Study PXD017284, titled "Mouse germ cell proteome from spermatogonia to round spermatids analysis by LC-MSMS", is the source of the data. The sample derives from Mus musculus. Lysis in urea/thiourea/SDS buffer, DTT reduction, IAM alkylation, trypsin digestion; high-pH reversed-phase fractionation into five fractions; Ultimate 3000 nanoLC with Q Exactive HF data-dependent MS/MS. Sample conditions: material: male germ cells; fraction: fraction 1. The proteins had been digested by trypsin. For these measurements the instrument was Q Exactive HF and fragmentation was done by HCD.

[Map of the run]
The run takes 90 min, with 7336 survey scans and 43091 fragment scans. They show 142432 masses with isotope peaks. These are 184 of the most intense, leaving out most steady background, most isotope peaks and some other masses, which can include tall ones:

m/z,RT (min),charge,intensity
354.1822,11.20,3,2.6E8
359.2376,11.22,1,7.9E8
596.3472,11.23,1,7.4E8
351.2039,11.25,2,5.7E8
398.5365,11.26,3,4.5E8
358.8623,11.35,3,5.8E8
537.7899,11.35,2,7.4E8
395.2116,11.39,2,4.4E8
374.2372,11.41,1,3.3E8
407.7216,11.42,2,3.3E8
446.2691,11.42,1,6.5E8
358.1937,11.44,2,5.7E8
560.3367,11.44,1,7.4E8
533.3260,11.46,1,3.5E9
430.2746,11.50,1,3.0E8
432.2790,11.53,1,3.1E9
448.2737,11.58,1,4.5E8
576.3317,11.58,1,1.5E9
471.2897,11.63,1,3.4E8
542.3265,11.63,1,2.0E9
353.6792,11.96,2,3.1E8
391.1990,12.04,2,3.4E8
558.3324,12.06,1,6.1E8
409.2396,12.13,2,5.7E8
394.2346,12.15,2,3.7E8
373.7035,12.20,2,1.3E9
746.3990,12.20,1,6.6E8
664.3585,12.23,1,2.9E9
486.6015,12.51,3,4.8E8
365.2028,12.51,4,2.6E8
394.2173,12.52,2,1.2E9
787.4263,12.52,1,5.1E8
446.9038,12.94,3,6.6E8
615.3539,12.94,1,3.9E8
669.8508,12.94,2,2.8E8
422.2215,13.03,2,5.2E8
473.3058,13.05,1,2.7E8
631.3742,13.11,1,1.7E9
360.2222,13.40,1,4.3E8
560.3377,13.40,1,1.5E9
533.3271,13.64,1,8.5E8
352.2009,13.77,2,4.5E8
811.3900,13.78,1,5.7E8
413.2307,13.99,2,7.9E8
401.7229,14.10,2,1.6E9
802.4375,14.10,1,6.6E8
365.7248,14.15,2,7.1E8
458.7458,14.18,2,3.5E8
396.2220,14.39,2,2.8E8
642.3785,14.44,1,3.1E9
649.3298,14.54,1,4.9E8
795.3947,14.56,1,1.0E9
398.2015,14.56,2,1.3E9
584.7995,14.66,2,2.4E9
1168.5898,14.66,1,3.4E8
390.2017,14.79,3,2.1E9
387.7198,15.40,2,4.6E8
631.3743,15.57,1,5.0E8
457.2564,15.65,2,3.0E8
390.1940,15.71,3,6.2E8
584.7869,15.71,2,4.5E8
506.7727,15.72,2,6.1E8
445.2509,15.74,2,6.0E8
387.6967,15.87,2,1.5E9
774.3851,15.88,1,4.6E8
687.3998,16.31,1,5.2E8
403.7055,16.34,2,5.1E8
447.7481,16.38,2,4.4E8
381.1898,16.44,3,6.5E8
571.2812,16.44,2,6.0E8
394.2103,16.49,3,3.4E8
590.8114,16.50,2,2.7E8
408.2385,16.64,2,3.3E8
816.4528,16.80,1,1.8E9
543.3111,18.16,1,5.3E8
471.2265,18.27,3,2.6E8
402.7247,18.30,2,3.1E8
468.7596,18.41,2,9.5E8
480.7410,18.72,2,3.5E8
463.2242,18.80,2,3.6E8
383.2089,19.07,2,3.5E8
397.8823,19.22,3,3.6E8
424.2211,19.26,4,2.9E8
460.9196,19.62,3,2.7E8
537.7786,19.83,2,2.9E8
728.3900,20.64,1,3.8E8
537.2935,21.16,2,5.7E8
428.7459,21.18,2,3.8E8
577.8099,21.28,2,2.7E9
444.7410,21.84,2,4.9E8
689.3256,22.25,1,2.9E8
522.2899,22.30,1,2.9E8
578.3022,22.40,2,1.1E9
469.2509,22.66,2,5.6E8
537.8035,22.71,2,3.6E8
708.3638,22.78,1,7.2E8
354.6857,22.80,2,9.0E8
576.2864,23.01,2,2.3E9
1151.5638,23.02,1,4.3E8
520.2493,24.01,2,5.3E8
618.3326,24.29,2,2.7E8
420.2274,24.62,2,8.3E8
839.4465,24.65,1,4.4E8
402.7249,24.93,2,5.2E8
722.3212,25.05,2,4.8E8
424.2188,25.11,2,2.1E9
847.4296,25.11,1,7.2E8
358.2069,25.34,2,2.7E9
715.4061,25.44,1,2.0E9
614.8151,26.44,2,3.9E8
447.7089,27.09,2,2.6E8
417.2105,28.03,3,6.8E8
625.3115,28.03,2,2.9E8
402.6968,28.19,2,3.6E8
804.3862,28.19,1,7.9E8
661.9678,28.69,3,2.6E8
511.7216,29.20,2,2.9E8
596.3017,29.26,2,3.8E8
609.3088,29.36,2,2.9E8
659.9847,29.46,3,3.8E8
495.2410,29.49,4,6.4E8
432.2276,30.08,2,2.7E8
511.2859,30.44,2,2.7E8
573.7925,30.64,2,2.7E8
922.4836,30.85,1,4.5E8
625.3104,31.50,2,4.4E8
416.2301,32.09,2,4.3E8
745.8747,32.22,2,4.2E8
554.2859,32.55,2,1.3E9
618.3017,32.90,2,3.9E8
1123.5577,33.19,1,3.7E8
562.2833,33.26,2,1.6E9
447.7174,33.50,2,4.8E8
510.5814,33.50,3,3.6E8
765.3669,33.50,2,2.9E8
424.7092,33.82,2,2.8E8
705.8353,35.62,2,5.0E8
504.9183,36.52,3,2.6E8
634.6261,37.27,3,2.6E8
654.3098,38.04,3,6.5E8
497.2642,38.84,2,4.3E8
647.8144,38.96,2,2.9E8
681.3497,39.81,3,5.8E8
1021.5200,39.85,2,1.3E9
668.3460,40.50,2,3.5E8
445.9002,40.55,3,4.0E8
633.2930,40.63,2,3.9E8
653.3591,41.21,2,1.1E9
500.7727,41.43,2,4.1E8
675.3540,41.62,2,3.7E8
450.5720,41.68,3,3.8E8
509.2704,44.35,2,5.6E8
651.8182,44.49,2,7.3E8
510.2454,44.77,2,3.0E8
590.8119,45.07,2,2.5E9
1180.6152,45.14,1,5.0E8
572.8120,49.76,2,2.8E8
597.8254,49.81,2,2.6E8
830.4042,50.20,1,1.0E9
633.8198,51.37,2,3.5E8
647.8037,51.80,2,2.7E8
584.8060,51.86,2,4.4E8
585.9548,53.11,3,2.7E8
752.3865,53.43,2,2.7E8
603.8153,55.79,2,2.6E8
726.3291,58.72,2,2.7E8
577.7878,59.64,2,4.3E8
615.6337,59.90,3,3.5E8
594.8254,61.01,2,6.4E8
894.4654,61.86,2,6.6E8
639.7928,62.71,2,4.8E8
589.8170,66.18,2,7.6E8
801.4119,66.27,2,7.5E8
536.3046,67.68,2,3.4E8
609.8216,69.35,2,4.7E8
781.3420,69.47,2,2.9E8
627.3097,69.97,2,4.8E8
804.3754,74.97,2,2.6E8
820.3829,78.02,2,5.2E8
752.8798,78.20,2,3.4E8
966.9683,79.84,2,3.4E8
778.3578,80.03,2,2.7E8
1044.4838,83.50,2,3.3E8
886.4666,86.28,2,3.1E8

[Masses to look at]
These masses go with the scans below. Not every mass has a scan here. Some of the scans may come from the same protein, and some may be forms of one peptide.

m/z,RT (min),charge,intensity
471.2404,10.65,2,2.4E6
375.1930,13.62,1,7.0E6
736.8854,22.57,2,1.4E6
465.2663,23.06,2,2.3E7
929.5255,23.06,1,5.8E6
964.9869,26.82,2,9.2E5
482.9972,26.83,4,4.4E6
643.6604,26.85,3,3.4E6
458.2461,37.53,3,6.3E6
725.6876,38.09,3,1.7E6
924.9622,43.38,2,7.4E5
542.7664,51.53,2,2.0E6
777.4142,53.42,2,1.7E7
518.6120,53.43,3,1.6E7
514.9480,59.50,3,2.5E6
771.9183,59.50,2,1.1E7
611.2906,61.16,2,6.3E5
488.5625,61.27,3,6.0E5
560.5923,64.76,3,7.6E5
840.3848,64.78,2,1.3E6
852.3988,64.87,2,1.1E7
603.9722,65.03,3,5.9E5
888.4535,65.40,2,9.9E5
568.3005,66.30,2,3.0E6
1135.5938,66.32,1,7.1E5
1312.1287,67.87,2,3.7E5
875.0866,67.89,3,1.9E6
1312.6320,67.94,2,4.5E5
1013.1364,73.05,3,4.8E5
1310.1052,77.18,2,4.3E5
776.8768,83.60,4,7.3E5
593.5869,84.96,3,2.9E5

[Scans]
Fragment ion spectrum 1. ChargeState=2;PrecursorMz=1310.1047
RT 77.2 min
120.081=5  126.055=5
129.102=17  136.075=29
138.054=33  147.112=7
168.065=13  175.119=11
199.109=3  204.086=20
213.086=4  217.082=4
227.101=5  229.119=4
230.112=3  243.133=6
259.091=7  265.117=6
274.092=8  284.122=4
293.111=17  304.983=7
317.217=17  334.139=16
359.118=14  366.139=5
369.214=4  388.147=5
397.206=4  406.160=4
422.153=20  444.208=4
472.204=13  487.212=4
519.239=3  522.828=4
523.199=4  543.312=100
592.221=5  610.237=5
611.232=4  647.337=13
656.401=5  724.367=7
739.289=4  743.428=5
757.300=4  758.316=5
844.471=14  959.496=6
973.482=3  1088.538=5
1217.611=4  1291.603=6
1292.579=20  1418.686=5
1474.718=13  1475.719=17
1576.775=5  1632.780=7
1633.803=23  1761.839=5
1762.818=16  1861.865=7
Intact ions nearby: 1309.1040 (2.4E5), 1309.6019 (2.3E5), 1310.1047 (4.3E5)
Match: STYEEFVEGTGSLEEDTSLPEGLK isolated at M+2
Confidence: 99%
Protein: Mitochondrial inner membrane m-AAA protease component AFG3L1 (Afg3l1, Q920A7)
Fragment annotation:
* 147.112 = y1 +K
* 317.217 = y3 +GL
* 543.312 = y5 +PE
* 656.401 = y6 +L
* 743.428 = y7 +S
* 844.471 = y8 +T
* 959.496 = y9 +D
* 1088.538 = y10 +E
* 1217.611 = y11 +E
* 1474.718 = y14 +GSL
* 1632.780 = y16 +GT
* 1761.839 = y17 +E
* 610.237 = b5
* 757.300 = b6 +F
* 129.102 = y1-H2O
* 334.139 = b3-H2O
* 592.221 = b5-H2O
* 739.289 = b6-H2O
* 284.122 = PEG internal
* 388.147 = EEF-H2O internal
* 397.206 = LPEG internal
* 406.160 = EEF internal
* 422.153 = YEE internal
* 523.199 = TYEE internal
* 120.081 = imm F
* 136.075 = imm Y
* 1475.719 = y14 iso1

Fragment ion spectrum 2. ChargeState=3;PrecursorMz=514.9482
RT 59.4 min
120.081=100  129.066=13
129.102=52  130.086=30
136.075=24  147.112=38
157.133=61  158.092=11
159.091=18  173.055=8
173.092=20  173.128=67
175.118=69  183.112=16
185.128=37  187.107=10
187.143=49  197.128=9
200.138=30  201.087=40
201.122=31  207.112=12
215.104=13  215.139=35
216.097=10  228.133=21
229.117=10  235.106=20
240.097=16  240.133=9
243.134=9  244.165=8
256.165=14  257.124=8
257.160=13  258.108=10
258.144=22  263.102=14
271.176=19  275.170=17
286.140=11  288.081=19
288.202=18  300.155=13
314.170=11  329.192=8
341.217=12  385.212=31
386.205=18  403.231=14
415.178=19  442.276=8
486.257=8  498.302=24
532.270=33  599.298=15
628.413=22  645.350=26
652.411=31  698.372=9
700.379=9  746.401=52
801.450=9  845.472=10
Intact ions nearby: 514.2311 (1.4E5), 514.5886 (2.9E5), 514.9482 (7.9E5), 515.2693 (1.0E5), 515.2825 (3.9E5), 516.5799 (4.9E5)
Match: ALAEVDVVTLEQQK
Confidence: 99%
Protein: WD repeat-containing protein 46 (Wdr46, Q9Z0H1)
Fragment annotation:
* 147.112 = y1 +K
* 275.170 = y2 +Q
* 403.231 = y3 +Q
* 532.270 = y4 +E
* 645.350 = y5 +L
* 746.401 = y6 +T
* 845.472 = y7 +V
* 185.128 = b2 +AL
* 256.165 = b3 +A
* 385.212 = b4 +E
* 599.298 = b6 +VD
* 698.372 = b7 +V
* 129.102 = y1-H2O
* 130.086 = y1-NH3
* 257.160 = y2-H2O
* 258.144 = y2-NH3
* 386.205 = y3-NH3
* 157.133 = a2
* 300.155 = AEV internal
* 314.170 = LAE internal
* 415.178 = AEVD internal

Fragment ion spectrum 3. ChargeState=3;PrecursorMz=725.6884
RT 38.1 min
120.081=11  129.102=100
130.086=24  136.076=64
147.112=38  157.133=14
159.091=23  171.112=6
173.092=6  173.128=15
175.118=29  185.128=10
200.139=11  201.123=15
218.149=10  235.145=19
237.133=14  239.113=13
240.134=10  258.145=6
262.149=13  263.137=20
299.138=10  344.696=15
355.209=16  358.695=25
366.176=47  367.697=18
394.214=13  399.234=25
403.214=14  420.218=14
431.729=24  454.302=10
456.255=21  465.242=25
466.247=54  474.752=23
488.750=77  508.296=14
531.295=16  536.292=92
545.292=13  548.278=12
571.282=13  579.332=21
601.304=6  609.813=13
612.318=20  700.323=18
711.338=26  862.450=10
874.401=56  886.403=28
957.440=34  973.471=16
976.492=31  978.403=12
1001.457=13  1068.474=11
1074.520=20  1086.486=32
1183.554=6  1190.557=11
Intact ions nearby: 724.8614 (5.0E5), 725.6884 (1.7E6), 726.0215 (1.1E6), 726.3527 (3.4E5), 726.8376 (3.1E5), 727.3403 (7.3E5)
Match: RIEHPTAGNIEAWEDTHAK
Confidence: 99%
Protein: Neurofibromin (Nf1, Q04690)
Fragment annotation:
* 147.112 = y1 +K
* 218.149 = y2 +A
* 355.209 = y3 +H
* 456.255 = y4 +T
* 571.282 = y5 +D
* 700.323 = y6 +E
* 886.403 = y7 +W
* 957.440 = y8 +A
* 1086.486 = y9 +E
* 399.234 = b3 +RIE
* 536.292 = b4 +H
* 367.697 = b6++ +PT
* 403.214 = b7++ +A
* 862.450 = b8 +G
* 431.729 = b8++
* 976.492 = b9 +N
* 488.750 = b9++
* 545.292 = b10++ +I
* 609.813 = b11++ +E
* 129.102 = y1-H2O
* 130.086 = y1-NH3
* 200.139 = y2-H2O
* 201.123 = y2-NH3
* 1068.474 = y9-H2O
* 1001.457 = y18-NH3++
* 358.695 = b6-H2O++
* 394.214 = b7-H2O++
* 601.304 = b11-NH3++
* 508.296 = a4
* 173.092 = TA internal
* 239.113 = TH internal
* 159.091 = imm W

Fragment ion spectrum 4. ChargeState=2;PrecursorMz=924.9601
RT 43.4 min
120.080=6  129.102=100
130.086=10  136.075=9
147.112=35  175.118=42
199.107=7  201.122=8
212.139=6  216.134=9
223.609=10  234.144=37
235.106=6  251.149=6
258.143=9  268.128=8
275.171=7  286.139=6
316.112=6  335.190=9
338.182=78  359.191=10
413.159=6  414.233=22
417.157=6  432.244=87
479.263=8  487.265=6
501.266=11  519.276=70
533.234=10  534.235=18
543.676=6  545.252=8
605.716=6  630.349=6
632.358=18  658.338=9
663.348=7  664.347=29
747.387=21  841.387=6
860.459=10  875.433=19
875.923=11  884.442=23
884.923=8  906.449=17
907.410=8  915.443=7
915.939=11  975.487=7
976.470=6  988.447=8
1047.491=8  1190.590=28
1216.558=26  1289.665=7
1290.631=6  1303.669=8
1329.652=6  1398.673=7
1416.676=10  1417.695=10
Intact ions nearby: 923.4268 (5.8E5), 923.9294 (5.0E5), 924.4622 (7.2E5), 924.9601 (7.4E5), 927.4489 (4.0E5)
Match: KTEGELSQDLDISPTSK isolated at M+1
Confidence: 99%
Protein: Centrosome-associated protein 350 (Cep350, E9Q309)
Fragment annotation:
* 147.112 = y1 +K
* 234.144 = y2 +S
* 335.190 = y3 +T
* 432.244 = y4 +P
* 519.276 = y5 +S
* 632.358 = y6 +I
* 747.387 = y7 +D
* 860.459 = y8 +L
* 975.487 = y9 +D
* 1190.590 = y11 +SQ
* 1303.669 = y12 +L
* 359.191 = b3 +KTE
* 545.252 = b5 +GE
* 658.338 = b6 +L
* 988.447 = b9 +SQD
* 1216.558 = b11 +LD
* 1329.652 = b12 +I
* 1416.676 = b13 +S
* 129.102 = y1-H2O
* 130.086 = y1-NH3
* 216.134 = y2-H2O
* 414.233 = y4-H2O
* 501.266 = y5-H2O
* 212.139 = b2-H2O
* 1398.673 = b13-H2O
* 915.443 = precursor-H2O++
* 915.939 = precursor-NH3++
* 199.107 = PT internal
* 201.122 = LS internal
* 268.128 = SPT-H2O internal
* 286.139 = SPT internal
* 316.112 = EGE internal
* 417.157 = TEGE internal

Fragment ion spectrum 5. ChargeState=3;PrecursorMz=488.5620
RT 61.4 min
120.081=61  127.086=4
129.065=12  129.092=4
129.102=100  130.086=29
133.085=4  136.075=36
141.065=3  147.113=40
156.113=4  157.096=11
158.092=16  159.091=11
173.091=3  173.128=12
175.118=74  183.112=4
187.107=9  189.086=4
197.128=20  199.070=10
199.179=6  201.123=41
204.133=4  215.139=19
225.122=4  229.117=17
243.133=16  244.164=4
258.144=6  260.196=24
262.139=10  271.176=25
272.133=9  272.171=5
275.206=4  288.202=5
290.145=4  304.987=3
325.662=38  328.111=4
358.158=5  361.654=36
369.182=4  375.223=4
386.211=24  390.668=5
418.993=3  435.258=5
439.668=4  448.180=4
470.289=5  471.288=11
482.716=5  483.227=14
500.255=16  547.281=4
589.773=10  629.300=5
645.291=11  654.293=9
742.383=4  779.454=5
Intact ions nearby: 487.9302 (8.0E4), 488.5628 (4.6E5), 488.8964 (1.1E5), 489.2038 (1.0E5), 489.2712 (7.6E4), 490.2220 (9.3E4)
Match: GVEGLIDIENPNR with a calcium ion in place of two protons (+37.947 Da); the site is not settled
Confidence: 90%
Protein: 28 kDa heat- and acid-stable phosphoprotein (Pdap1, Q3UHX2)
Fragment annotation:
* 175.118 = y1 +R
* 386.211 = y3 +PN
* 500.255 = y4 +N
* 629.300 = y5 +E
* 742.383 = y6 +I
* 448.180 = y7++ +D[Cation:Ca]
* 589.773 = y10++ +GLI
* 654.293 = y11++ +E
* 157.096 = b2 +GV
* 158.092 = y1-NH3
* 272.133 = y2-NH3
* 369.182 = y3-NH3
* 483.227 = y4-NH3
* 439.668 = y7-NH3++
* 645.291 = y11-H2O++
* 129.102 = a2
* 258.144 = a3

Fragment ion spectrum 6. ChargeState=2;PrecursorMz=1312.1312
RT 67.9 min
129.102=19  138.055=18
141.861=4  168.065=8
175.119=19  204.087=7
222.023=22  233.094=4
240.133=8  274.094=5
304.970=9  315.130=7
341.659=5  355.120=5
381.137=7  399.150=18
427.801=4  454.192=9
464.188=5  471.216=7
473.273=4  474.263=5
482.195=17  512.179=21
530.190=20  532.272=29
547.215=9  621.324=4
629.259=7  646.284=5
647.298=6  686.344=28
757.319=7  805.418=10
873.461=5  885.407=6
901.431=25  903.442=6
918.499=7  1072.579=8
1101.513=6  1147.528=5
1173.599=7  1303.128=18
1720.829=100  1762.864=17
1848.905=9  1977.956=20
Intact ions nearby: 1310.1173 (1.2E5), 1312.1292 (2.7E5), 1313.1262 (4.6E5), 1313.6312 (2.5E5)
Match: QGETMVEKPYSEATAQLIDEEVR
Confidence: 99%
Protein: Mitochondrial inner membrane m-AAA protease component AFG3L1 (Afg3l1, Q920A7)
Fragment annotation:
* 175.119 = y1 +R
* 532.272 = y4 +EEV
* 647.298 = y5 +D
* 873.461 = y7 +LI
* 1072.579 = y9 +AQ
* 1173.599 = y10 +T
* 1720.829 = y15
* 1848.905 = y16 +K
* 1977.956 = y17 +E
* 315.130 = b3 +QGE
* 547.215 = b5 +TM
* 646.284 = b6 +V
* 399.150 = b4-NH3
* 530.190 = b5-NH3
* 629.259 = b6-NH3
* 757.319 = b7-H2O
* 885.407 = b8-H2O
* 1303.128 = precursor-H2O++
* 233.094 = TM internal

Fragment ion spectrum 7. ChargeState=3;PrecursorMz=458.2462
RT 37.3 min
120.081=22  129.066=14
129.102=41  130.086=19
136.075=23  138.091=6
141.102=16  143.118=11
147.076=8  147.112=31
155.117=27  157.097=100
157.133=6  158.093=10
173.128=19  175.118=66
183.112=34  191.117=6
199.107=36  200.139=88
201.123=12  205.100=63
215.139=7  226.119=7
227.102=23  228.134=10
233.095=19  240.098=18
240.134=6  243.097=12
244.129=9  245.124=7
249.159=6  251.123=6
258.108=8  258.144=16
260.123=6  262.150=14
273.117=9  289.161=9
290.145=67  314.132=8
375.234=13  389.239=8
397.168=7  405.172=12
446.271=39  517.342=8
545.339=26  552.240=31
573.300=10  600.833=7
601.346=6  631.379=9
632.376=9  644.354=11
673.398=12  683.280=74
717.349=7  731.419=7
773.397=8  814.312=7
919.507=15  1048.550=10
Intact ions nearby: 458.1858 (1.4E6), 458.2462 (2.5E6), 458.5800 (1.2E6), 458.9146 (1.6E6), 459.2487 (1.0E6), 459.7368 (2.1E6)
Match: NLPESTVDKLEK
Confidence: 99%
Protein: Phosphatidate phosphatase LPIN3 (Lpin3, Q99PI4)
Fragment annotation:
* 147.112 = y1 +K
* 389.239 = y3 +LE
* 919.507 = y8
* 1048.550 = y9 +E
* 573.300 = y10++ +P
* 228.134 = b2 +NL
* 129.102 = y1-H2O
* 130.086 = y1-NH3
* 258.144 = y2-H2O
* 200.139 = a2

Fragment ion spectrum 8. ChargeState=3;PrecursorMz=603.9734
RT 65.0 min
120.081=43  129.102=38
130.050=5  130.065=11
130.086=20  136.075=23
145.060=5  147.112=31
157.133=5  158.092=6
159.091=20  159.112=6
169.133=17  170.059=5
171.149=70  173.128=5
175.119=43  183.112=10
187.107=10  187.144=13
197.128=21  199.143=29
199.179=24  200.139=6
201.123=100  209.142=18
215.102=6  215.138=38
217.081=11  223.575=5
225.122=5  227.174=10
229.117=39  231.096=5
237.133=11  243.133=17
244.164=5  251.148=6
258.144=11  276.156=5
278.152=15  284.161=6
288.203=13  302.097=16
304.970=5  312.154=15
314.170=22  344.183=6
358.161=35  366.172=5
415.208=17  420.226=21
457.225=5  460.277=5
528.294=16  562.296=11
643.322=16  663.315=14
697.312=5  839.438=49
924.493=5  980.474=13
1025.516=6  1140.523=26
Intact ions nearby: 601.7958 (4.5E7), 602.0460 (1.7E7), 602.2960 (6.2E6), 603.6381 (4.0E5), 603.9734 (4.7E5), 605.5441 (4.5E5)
Match: VVDIEIN[Deamidated]GEPVDLHMK isolated at M+1
Confidence: 90%
Protein: Phosphatidate phosphatase LPIN3 (Lpin3, Q99PI4)
Fragment annotation:
* 147.112 = y1 +K
* 278.152 = y2 +M
* 415.208 = y3 +H
* 528.294 = y4 +L
* 643.322 = y5 +D
* 839.438 = y7 +PV
* 420.226 = y7++
* 1025.516 = y9 +GE
* 1140.523 = y10 +N[Deamidated]
* 199.143 = b2 +VV
* 314.170 = b3 +D
* 129.102 = y1-H2O
* 130.086 = y1-NH3
* 171.149 = a2
* 302.097 = N[Deamidated]GE internal
* 312.154 = PVD internal
* 358.161 = DIE internal
* 366.172 = DLH internal
* 457.225 = VDIE internal
* 562.296 = PVDLH internal

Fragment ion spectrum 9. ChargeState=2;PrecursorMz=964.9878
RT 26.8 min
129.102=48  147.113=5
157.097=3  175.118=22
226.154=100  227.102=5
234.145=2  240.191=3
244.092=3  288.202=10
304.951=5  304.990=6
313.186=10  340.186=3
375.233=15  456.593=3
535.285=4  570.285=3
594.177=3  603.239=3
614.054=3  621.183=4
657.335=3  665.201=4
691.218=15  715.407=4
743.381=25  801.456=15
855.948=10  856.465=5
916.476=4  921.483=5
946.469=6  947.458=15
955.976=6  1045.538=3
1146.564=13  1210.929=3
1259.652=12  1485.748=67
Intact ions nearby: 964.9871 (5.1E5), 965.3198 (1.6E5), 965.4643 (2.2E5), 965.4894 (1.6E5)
Match: MSPKPELTEDQKQEIR
Confidence: 99%
Protein: Centrin-2 (Cetn2, Q9R1K9)
Fragment annotation:
* 175.118 = y1 +R
* 288.202 = y2 +I
* 801.456 = y6
* 916.476 = y7 +D
* 1045.538 = y8 +E
* 1146.564 = y9 +T
* 1259.652 = y10 +L
* 1485.748 = y12 +PE
* 743.381 = y12++
* 855.948 = y14++ +PK
* 955.976 = precursor-H2O++
* 313.186 = SPK internal
* 340.186 = PEL internal

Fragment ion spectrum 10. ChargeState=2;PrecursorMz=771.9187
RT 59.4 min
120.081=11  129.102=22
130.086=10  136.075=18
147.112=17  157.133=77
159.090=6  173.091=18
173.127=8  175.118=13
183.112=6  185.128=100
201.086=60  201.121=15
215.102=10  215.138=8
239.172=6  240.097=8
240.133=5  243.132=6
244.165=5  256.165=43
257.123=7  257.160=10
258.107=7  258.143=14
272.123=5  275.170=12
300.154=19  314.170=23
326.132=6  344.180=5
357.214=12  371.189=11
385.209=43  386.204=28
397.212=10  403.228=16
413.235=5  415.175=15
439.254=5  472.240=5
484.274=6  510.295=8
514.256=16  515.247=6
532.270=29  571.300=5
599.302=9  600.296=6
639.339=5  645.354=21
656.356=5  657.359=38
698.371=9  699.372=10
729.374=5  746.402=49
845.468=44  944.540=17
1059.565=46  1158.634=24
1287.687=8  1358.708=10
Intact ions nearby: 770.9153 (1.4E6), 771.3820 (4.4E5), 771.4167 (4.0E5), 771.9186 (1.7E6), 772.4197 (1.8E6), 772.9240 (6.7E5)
Same neutral mass as scan 2, at another charge and at about the same time. Shared peaks include scan 2's b7, y1, y2, y3, y4, y5, y6 and y7.
Match: ALAEVDVVTLEQQK
Confidence: 99%
Protein: WD repeat-containing protein 46 (Wdr46, Q9Z0H1)
Fragment annotation:
* 147.112 = y1 +K
* 275.170 = y2 +Q
* 403.228 = y3 +Q
* 532.270 = y4 +E
* 645.354 = y5 +L
* 746.402 = y6 +T
* 845.468 = y7 +V
* 944.540 = y8 +V
* 1059.565 = y9 +D
* 1158.634 = y10 +V
* 1287.687 = y11 +E
* 1358.708 = y12 +A
* 185.128 = b2 +AL
* 256.165 = b3 +A
* 385.209 = b4 +E
* 484.274 = b5 +V
* 599.302 = b6 +D
* 698.371 = b7 +V
* 129.102 = y1-H2O
* 130.086 = y1-NH3
* 257.160 = y2-H2O
* 258.143 = y2-NH3
* 386.204 = y3-NH3
* 514.256 = y4-H2O
* 515.247 = y4-NH3
* 729.374 = y6-NH3
* 571.300 = y10-NH3++
* 157.133 = a2
* 357.214 = a4
* 173.091 = AE-CO internal
* 173.127 = VT-CO internal
* 183.112 = VT-H2O internal
* 201.086 = AE internal
* 201.121 = VT internal
* 215.102 = VD internal
* 215.138 = TL internal
* 240.097 = EQ-H2O internal
* 243.132 = LE internal
* 257.123 = QQ internal
* 258.107 = EQ internal
* 300.154 = AEV internal
* 314.170 = LAE internal
* 344.180 = TLE internal
* 371.189 = LEQ internal
* 413.235 = LAEV internal
* 472.240 = TLEQ internal

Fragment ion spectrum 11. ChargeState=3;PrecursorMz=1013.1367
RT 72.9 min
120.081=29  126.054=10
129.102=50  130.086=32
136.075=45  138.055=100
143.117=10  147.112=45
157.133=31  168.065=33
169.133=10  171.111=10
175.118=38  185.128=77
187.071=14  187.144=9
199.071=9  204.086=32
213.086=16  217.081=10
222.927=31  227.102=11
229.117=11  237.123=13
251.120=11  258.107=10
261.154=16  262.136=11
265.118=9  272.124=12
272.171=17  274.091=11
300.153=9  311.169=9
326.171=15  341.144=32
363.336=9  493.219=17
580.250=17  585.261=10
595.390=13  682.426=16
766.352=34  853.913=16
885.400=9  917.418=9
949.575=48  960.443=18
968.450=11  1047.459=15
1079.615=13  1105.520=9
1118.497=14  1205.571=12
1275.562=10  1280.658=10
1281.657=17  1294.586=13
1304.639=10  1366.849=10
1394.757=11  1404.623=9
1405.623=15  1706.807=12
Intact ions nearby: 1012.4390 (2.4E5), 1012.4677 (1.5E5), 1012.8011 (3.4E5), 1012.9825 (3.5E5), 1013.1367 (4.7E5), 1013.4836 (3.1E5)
Match: LAVGDSEQTLDAESTLEDLSGHSVSGSSDK isolated at M+3
Confidence: 90%
Protein: Centrosome-associated protein 350 (Cep350, E9Q309)
Fragment annotation:
* 147.112 = y1 +K
* 262.136 = y2 +D
* 493.219 = y5 +GSS
* 580.250 = y6 +S
* 766.352 = y8 +SV
* 960.443 = y10 +GH
* 1047.459 = y11 +S
* 1275.562 = y13 +DL
* 1404.623 = y14 +E
* 185.128 = b2 +LA
* 129.102 = y1-H2O
* 130.086 = y1-NH3
* 885.400 = y9-H2O
* 157.133 = a2
* 272.124 = VGD internal
* 300.153 = LDA internal
* 1405.623 = y14 iso1

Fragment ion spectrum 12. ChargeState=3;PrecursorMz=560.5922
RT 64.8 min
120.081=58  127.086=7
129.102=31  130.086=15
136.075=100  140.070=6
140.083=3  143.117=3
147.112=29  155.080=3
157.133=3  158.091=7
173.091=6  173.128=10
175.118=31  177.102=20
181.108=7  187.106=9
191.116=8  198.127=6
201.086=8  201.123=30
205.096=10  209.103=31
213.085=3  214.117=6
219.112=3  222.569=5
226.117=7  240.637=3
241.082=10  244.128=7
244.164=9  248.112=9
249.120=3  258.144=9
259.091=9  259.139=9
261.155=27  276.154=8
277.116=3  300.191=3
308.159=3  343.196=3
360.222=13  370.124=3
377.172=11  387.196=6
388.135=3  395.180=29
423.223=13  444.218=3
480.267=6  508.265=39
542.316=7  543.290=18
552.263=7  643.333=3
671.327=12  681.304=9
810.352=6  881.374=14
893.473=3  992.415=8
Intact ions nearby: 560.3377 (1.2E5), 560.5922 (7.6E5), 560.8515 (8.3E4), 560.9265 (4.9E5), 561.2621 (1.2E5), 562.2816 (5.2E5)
Match: HAWLYQAEEEFEK
Confidence: 99%
Protein: Splicing factor ESS-2 homolog (Ess2, O70279)
Fragment annotation:
* 147.112 = y1 +K
* 276.154 = y2 +E
* 423.223 = y3 +F
* 552.263 = y4 +E
* 681.304 = y5 +E
* 810.352 = y6 +E
* 881.374 = y7 +A
* 209.103 = b2 +HA
* 395.180 = b3 +W
* 508.265 = b4 +L
* 671.327 = b5 +Y
* 129.102 = y1-H2O
* 130.086 = y1-NH3
* 258.144 = y2-H2O
* 992.415 = y8-NH3
* 377.172 = b3-H2O
* 181.108 = a2
* 480.267 = a4
* 643.333 = a5
* 173.091 = AE-CO internal
* 201.086 = AE internal
* 241.082 = EE-H2O internal
* 249.120 = EF-CO internal
* 259.091 = EE internal
* 277.116 = EF internal
* 370.124 = EEE-H2O internal
* 388.135 = EEE internal
* 120.081 = imm F
* 136.075 = imm Y

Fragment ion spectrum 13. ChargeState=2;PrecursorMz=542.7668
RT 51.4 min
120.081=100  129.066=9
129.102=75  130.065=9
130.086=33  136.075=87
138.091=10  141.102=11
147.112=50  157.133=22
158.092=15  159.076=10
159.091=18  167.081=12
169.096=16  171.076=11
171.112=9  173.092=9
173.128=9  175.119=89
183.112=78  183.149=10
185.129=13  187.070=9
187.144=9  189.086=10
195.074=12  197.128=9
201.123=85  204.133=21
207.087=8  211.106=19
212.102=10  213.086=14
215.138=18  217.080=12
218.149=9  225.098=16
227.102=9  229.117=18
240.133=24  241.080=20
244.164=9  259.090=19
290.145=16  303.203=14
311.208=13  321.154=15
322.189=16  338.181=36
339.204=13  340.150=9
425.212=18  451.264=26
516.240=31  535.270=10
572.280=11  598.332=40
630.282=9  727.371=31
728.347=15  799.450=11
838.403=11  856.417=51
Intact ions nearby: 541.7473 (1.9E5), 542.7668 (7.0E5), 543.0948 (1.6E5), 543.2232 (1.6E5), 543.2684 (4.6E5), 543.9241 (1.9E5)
Match: EVEEFLYR
Confidence: 99%
Protein: Mesoderm induction early response protein 2 (Mier2, Q3U3N0)
Fragment annotation:
* 175.119 = y1 +R
* 338.181 = y2 +Y
* 451.264 = y3 +L
* 598.332 = y4 +F
* 727.371 = y5 +E
* 856.417 = y6 +E
* 229.117 = b2 +EV
* 158.092 = y1-NH3
* 321.154 = y2-NH3
* 838.403 = y6-H2O
* 211.106 = b2-H2O
* 340.150 = b3-H2O
* 201.123 = a2
* 241.080 = EE-H2O internal
* 259.090 = EE internal
* 120.081 = imm F
* 136.075 = imm Y

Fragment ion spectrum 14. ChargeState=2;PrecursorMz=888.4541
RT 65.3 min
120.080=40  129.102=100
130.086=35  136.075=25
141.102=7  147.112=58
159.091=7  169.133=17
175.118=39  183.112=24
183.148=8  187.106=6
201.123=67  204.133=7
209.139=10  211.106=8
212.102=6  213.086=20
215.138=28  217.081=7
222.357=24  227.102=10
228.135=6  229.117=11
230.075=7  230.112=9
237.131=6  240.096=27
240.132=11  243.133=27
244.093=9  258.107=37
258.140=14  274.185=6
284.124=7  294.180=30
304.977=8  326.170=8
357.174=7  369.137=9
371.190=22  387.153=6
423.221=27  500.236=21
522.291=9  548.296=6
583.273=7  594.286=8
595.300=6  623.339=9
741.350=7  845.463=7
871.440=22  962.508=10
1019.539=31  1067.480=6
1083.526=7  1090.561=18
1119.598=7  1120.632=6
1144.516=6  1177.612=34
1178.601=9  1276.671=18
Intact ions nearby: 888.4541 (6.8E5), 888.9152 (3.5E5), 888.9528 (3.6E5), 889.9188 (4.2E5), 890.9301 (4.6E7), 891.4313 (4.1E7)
Match: LEQEVSAGPELTVFEK
Confidence: 99%
Protein: Acrosomal protein KIAA1210 (Kiaa1210, E9Q0C6)
Fragment annotation:
* 147.112 = y1 +K
* 423.221 = y3 +FE
* 522.291 = y4 +V
* 623.339 = y5 +T
* 962.508 = y8 +PEL
* 1019.539 = y9 +G
* 1090.561 = y10 +A
* 1177.612 = y11 +S
* 1276.671 = y12 +V
* 243.133 = b2 +LE
* 371.190 = b3 +Q
* 500.236 = b4 +E
* 129.102 = y1-H2O
* 130.086 = y1-NH3
* 258.140 = y2-H2O
* 215.138 = a2
* 284.124 = GPE internal
* 357.174 = QEV internal
* 120.080 = imm F

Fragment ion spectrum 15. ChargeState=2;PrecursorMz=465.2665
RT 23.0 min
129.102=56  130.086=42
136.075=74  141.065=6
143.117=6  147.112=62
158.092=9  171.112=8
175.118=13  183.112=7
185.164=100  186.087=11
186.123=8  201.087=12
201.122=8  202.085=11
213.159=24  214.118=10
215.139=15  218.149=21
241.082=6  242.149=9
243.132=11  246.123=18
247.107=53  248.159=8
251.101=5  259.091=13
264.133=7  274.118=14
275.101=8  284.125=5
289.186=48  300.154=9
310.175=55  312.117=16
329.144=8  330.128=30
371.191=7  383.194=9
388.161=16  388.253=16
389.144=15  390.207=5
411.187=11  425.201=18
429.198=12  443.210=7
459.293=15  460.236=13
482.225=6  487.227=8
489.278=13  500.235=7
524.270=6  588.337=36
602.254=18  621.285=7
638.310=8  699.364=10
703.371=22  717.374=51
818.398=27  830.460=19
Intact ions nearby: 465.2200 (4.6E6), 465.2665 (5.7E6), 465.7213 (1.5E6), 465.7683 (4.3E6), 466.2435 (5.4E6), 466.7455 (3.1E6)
Match: VLEEAVAAK
Confidence: 99%
Protein: Translation initiation factor eIF2B subunit alpha (Eif2b1, Q99LC8)
Fragment annotation:
* 147.112 = y1 +K
* 218.149 = y2 +A
* 289.186 = y3 +A
* 388.253 = y4 +V
* 459.293 = y5 +A
* 588.337 = y6 +E
* 717.374 = y7 +E
* 830.460 = y8 +L
* 213.159 = b2 +VL
* 129.102 = y1-H2O
* 130.086 = y1-NH3
* 201.122 = y2-NH3
* 699.364 = y7-H2O
* 524.270 = b5-H2O
* 185.164 = a2
* 242.149 = AVA internal
* 300.154 = EAV internal
* 312.117 = EEA-H2O internal
* 330.128 = EEA internal
* 371.191 = EAVA internal
* 429.198 = EEAV internal
* 443.210 = LEEA internal

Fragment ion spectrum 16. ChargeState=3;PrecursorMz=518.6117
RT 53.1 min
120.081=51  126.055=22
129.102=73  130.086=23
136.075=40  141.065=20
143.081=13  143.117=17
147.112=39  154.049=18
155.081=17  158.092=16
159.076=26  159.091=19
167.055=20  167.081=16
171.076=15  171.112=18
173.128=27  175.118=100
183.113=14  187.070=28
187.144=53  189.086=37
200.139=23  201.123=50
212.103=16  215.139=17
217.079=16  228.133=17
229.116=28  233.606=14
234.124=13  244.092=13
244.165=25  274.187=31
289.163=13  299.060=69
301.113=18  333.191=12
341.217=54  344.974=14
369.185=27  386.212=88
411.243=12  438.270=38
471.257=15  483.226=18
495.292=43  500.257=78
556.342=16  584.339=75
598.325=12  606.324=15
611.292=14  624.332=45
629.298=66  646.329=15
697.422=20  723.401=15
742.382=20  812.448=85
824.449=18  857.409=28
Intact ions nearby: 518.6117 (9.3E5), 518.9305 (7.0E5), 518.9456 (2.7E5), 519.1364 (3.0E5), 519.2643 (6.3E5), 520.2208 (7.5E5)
Against scan 5, the neutral mass is about 90.15 Da heavier. The peaks in common include that scan's y1, y3, y4, y5 and y6.
Match: KGVEGLIDIENPNR
Confidence: 99%
Protein: 28 kDa heat- and acid-stable phosphoprotein (Pdap1, Q3UHX2)
Fragment annotation:
* 175.118 = y1 +R
* 289.163 = y2 +N
* 386.212 = y3 +P
* 500.257 = y4 +N
* 629.298 = y5 +E
* 742.382 = y6 +I
* 857.409 = y7 +D
* 471.257 = b5
* 584.339 = b6 +L
* 697.422 = b7 +I
* 812.448 = b8 +D
* 158.092 = y1-NH3
* 369.185 = y3-NH3
* 483.226 = y4-NH3
* 611.292 = y5-H2O
* 624.332 = b12-H2O++
* 556.342 = a6

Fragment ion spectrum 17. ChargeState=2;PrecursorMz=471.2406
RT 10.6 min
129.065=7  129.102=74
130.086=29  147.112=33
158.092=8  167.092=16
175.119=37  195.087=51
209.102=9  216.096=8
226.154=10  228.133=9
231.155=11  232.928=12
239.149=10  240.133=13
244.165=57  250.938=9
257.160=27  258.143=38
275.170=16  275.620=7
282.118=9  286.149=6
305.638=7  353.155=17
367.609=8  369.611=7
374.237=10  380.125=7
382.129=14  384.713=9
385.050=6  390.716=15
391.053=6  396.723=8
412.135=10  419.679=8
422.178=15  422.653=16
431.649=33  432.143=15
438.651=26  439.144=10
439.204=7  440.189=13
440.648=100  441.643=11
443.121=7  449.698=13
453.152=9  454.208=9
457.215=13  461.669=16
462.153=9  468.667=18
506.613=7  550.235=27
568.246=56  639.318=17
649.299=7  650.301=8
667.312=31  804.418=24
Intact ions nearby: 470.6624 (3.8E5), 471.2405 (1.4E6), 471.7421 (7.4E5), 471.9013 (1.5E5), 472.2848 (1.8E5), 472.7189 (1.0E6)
Match: HGSASQVQK
Confidence: 99%
Protein: Neurofibromin (Nf1, Q04690)
Fragment annotation:
* 147.112 = y1 +K
* 275.170 = y2 +Q
* 374.237 = y3 +V
* 804.418 = y8
* 195.087 = b2 +HG
* 282.118 = b3 +S
* 353.155 = b4 +A
* 440.189 = b5 +S
* 568.246 = b6 +Q
* 667.312 = b7 +V
* 129.102 = y1-H2O
* 130.086 = y1-NH3
* 257.160 = y2-H2O
* 258.143 = y2-NH3
* 422.178 = b5-H2O
* 550.235 = b6-H2O
* 275.620 = b6-H2O++
* 649.299 = b7-H2O
* 167.092 = a2
* 639.318 = a7
* 216.096 = GSA internal

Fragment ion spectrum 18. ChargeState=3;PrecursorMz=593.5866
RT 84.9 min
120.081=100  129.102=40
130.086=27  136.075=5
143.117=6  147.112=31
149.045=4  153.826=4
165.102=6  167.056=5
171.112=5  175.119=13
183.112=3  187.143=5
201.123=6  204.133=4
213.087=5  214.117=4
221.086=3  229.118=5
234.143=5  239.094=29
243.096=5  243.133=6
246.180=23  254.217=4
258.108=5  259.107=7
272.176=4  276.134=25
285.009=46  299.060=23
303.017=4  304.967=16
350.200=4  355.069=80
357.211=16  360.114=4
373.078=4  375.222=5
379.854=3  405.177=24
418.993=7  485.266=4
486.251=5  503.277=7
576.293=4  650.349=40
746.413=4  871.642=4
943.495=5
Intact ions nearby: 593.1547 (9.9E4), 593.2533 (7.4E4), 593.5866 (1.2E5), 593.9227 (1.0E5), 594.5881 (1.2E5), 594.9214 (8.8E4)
Match: no confident match

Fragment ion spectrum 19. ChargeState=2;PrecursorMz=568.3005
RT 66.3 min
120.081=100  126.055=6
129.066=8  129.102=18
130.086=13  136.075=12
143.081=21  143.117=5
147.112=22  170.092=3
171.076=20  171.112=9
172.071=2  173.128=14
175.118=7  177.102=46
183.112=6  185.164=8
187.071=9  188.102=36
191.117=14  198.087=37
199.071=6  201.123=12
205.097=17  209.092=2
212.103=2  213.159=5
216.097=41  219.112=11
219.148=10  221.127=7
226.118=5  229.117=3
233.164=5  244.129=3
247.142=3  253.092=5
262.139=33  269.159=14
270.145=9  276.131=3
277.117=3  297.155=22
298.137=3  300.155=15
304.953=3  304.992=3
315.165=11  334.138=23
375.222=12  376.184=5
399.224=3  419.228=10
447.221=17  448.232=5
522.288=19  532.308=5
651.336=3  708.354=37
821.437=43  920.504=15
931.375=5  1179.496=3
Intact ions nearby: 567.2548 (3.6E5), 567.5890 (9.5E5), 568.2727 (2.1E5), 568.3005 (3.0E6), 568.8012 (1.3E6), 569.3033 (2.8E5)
Match: NTVLGEFIDK
Confidence: 99%
Protein: Pyridoxal phosphate phosphatase PHOSPHO2 (Phospho2, Q9D9M5)
Fragment annotation:
* 147.112 = y1 +K
* 262.139 = y2 +D
* 375.222 = y3 +I
* 522.288 = y4 +F
* 651.336 = y5 +E
* 708.354 = y6 +G
* 821.437 = y7 +L
* 920.504 = y8 +V
* 216.097 = b2 +NT
* 315.165 = b3 +V
* 129.102 = y1-H2O
* 130.086 = y1-NH3
* 244.129 = y2-H2O
* 198.087 = b2-H2O
* 199.071 = b2-NH3
* 297.155 = b3-H2O
* 298.137 = b3-NH3
* 188.102 = a2
* 143.117 = LG-CO internal
* 171.112 = LG internal
* 173.128 = TV-CO internal
* 183.112 = TV-H2O internal
* 185.164 = VL-CO internal
* 187.071 = GE internal
* 201.123 = TV internal
* 213.159 = VL internal
* 229.117 = ID internal
* 277.117 = EF internal
* 300.155 = LGE internal
* 334.138 = GEF internal
* 376.184 = FID internal
* 399.224 = VLGE internal
* 447.221 = LGEF internal
* 120.081 = imm F

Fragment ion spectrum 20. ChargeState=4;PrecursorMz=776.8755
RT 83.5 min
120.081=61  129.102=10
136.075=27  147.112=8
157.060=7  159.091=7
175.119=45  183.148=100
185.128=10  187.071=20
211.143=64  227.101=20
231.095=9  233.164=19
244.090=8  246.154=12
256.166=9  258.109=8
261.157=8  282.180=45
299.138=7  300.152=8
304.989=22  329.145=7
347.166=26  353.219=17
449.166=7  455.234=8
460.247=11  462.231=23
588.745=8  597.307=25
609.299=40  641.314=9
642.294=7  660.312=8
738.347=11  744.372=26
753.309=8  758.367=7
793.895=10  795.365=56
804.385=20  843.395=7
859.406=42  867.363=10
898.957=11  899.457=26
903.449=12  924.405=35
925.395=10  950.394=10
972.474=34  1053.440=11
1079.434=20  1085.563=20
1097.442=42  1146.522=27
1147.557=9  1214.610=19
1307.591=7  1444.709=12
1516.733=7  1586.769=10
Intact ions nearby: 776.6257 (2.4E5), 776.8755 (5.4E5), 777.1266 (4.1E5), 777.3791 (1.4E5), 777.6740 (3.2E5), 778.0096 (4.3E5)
Match: SDVGHEQGGTEPLPLAATEELLDFHIGDR isolated at M+1
Confidence: 99%
Protein: Centrosome-associated protein 350 (Cep350, E9Q309)
Fragment annotation:
* 175.119 = y1 +R
* 347.166 = y3 +GD
* 460.247 = y4 +I
* 597.307 = y5 +H
* 744.372 = y6 +F
* 859.406 = y7 +D
* 972.474 = y8 +L
* 1085.563 = y9 +L
* 1214.610 = y10 +E
* 1444.709 = y12 +TE
* 758.367 = y13++ +A
* 1586.769 = y14 +A
* 793.895 = y14++
* 898.957 = y16++ +PL
* 753.309 = b7
* 867.363 = b9 +GG
* 1097.442 = b11 +TE
* 1307.591 = b13 +PL
* 950.394 = b10-H2O
* 1079.434 = b11-H2O
* 588.745 = b12-H2O++
* 256.166 = LAA internal
* 282.180 = PLA internal
* 120.081 = imm F
* 899.457 = y16++ iso1

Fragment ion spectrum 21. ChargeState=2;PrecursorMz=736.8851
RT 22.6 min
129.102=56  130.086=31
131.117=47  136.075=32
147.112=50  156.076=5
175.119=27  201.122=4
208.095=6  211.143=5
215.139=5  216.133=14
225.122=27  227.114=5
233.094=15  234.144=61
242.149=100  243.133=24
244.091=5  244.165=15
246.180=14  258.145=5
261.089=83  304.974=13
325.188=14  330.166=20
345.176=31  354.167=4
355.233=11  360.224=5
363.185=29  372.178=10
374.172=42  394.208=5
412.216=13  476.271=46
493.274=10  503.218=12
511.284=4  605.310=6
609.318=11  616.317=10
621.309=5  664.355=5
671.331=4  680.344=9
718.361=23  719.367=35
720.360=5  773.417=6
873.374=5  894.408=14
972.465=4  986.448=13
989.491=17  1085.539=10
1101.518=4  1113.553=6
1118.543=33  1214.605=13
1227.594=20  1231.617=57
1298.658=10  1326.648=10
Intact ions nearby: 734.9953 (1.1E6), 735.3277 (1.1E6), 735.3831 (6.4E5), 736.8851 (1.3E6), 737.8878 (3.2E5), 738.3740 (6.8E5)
Match: LQLESEREQNVK
Confidence: 99%
Protein: Transport and Golgi organization protein 1 homolog (Mia3, Q8BI84)
Fragment annotation:
* 147.112 = y1 +K
* 246.180 = y2 +V
* 360.224 = y3 +N
* 773.417 = y6 +REQ
* 989.491 = y8 +SE
* 1118.543 = y9 +E
* 1231.617 = y10 +L
* 616.317 = y10++
* 680.344 = y11++ +Q
* 242.149 = b2 +LQ
* 355.233 = b3 +L
* 1113.553 = b9
* 1227.594 = b10 +N
* 1326.648 = b11 +V
* 129.102 = y1-H2O
* 130.086 = y1-NH3
* 972.465 = y8-NH3
* 1101.518 = y9-NH3
* 1214.605 = y10-NH3
* 671.331 = y11-H2O++
* 225.122 = b2-NH3
* 1298.658 = a11
* 330.166 = LES internal

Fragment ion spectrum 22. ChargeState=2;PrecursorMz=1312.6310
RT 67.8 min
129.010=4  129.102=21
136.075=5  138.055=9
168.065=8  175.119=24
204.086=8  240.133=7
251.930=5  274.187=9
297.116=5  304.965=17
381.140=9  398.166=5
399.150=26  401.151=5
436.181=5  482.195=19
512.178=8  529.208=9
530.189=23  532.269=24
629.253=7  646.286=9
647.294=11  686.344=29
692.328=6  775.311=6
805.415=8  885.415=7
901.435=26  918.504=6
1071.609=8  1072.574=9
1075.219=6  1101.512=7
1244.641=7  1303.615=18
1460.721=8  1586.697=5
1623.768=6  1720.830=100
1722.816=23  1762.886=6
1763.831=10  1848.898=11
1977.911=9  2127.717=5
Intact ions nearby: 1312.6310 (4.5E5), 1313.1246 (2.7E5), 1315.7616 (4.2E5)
Match: QGETMVEKPYSEATAQLIDEEVR isolated at M+1
Confidence: 99%
Protein: Mitochondrial inner membrane m-AAA protease component AFG3L1 (Afg3l1, Q920A7)
Fragment annotation:
* 175.119 = y1 +R
* 274.187 = y2 +V
* 532.269 = y4 +EE
* 647.294 = y5 +D
* 1072.574 = y9
* 1244.641 = y11 +AT
* 1460.721 = y13 +SE
* 1623.768 = y14 +Y
* 1720.830 = y15 +P
* 1848.898 = y16 +K
* 646.286 = b6
* 775.311 = b7 +E
* 297.116 = b3-H2O
* 398.166 = b4-H2O
* 399.150 = b4-NH3
* 529.208 = b5-H2O
* 530.189 = b5-NH3
* 629.253 = b6-NH3
* 885.415 = b8-H2O
* 1303.615 = precursor-NH3++
* 136.075 = imm Y

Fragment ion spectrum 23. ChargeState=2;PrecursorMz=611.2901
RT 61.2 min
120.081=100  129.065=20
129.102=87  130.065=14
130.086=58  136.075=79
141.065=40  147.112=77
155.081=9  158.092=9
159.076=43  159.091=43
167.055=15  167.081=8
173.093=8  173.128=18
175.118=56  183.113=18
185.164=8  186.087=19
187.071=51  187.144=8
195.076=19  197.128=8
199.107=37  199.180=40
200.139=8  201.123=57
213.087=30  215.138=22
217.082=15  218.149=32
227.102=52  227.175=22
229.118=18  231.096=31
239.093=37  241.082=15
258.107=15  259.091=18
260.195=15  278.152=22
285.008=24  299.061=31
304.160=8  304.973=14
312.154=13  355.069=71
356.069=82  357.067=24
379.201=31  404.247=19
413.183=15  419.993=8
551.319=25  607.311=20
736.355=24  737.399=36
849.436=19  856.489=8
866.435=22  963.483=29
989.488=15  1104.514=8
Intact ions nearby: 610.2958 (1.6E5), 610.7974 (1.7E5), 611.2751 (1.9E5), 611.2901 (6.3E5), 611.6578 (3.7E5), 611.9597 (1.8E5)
Match: EEPEWFSVAK
Confidence: 99%
Protein: Acrosomal protein KIAA1210 (Kiaa1210, E9Q0C6)
Fragment annotation:
* 147.112 = y1 +K
* 218.149 = y2 +A
* 404.247 = y4 +SV
* 551.319 = y5 +F
* 737.399 = y6 +W
* 866.435 = y7 +E
* 963.483 = y8 +P
* 259.091 = b2 +EE
* 129.102 = y1-H2O
* 130.086 = y1-NH3
* 200.139 = y2-H2O
* 201.123 = y2-NH3
* 241.082 = b2-H2O
* 231.096 = a2
* 120.081 = imm F
* 159.091 = imm W

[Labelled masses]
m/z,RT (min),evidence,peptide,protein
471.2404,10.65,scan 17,HGSASQVQK,Nf1
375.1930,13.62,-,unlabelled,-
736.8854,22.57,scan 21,LQLESEREQNVK,Mia3
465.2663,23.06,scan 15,VLEEAVAAK,Eif2b1
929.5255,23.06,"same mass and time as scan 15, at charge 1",VLEEAVAAK,Eif2b1
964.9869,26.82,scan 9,MSPKPELTEDQKQEIR,Cetn2
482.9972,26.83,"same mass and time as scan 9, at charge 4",MSPKPELTEDQKQEIR,Cetn2
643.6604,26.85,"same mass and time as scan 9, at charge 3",MSPKPELTEDQKQEIR,Cetn2
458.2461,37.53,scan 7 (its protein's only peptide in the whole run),NLPESTVDKLEK,Lpin3 (rests on one peptide)
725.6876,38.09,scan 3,RIEHPTAGNIEAWEDTHAK,Nf1
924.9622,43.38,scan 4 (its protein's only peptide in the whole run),KTEGELSQDLDISPTSK isolated at M+1,Cep350 (rests on one peptide)
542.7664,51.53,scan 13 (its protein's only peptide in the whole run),EVEEFLYR,Mier2 (rests on one peptide)
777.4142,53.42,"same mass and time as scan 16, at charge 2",KGVEGLIDIENPNR,Pdap1
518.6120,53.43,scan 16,KGVEGLIDIENPNR,Pdap1
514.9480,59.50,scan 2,ALAEVDVVTLEQQK,Wdr46
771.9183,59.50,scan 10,ALAEVDVVTLEQQK,Wdr46
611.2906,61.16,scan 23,EEPEWFSVAK,Kiaa1210
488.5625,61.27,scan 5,"GVEGLIDIENPNR plus a calcium ion in place of two protons (+37.947 Da), site not determined",Pdap1
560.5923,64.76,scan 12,HAWLYQAEEEFEK,Ess2
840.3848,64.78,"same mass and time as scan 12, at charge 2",HAWLYQAEEEFEK,Ess2
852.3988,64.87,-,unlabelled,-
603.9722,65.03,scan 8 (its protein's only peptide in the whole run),VVDIEIN[Deamidated]GEPVDLHMK isolated at M+1,Lpin3 (rests on one peptide)
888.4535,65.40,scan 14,LEQEVSAGPELTVFEK,Kiaa1210
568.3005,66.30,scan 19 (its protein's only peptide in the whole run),NTVLGEFIDK,Phospho2 (rests on one peptide)
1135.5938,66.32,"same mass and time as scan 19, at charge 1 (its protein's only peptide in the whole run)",NTVLGEFIDK,Phospho2 (rests on one peptide)
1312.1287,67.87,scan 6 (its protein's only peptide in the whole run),QGETMVEKPYSEATAQLIDEEVR,Afg3l1 (rests on one peptide)
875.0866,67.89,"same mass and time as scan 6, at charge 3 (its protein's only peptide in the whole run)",QGETMVEKPYSEATAQLIDEEVR,Afg3l1 (rests on one peptide)
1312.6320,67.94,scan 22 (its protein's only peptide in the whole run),QGETMVEKPYSEATAQLIDEEVR isolated at M+1,Afg3l1 (rests on one peptide)
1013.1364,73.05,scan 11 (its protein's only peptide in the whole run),LAVGDSEQTLDAESTLEDLSGHSVSGSSDK isolated at M+3,Cep350 (rests on one peptide)
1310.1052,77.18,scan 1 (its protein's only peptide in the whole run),STYEEFVEGTGSLEEDTSLPEGLK isolated at M+2,Afg3l1 (rests on one peptide)
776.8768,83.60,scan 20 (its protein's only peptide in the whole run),SDVGHEQGGTEPLPLAATEELLDFHIGDR isolated at M+1,Cep350 (rests on one peptide)
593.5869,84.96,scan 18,unlabelled,-

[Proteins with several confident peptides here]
- Scans 1, 6 and 22: 2 peptides of Mitochondrial inner membrane m-AAA protease component AFG3L1 (Afg3l1, Q920A7). These scans cover residues 672-694 and 746-769 of its 789 residues.
- Scans 3 and 17: 2 peptides of Neurofibromin (Nf1, Q04690). These scans cover residues 767-785 and 2817-2825 of its 2841 residues.
- Scans 4, 11 and 20: 3 peptides of Centrosome-associated protein 350 (Cep350, E9Q309). These scans cover residues 1218-1247, 2096-2112 and 2461-2489 of its 3095 residues.
- Scans 5 and 16: 2 peptides of 28 kDa heat- and acid-stable phosphoprotein (Pdap1, Q3UHX2). These scans cover residues 75-88 of its 181 residues.
- Scans 7 and 8: 2 peptides of Phosphatidate phosphatase LPIN3 (Lpin3, Q99PI4). These scans cover residues 64-79 and 503-514 of its 848 residues.
- Scans 14 and 23: 2 peptides of Acrosomal protein KIAA1210 (Kiaa1210, E9Q0C6). These scans cover residues 786-801 and 1614-1623 of its 1637 residues.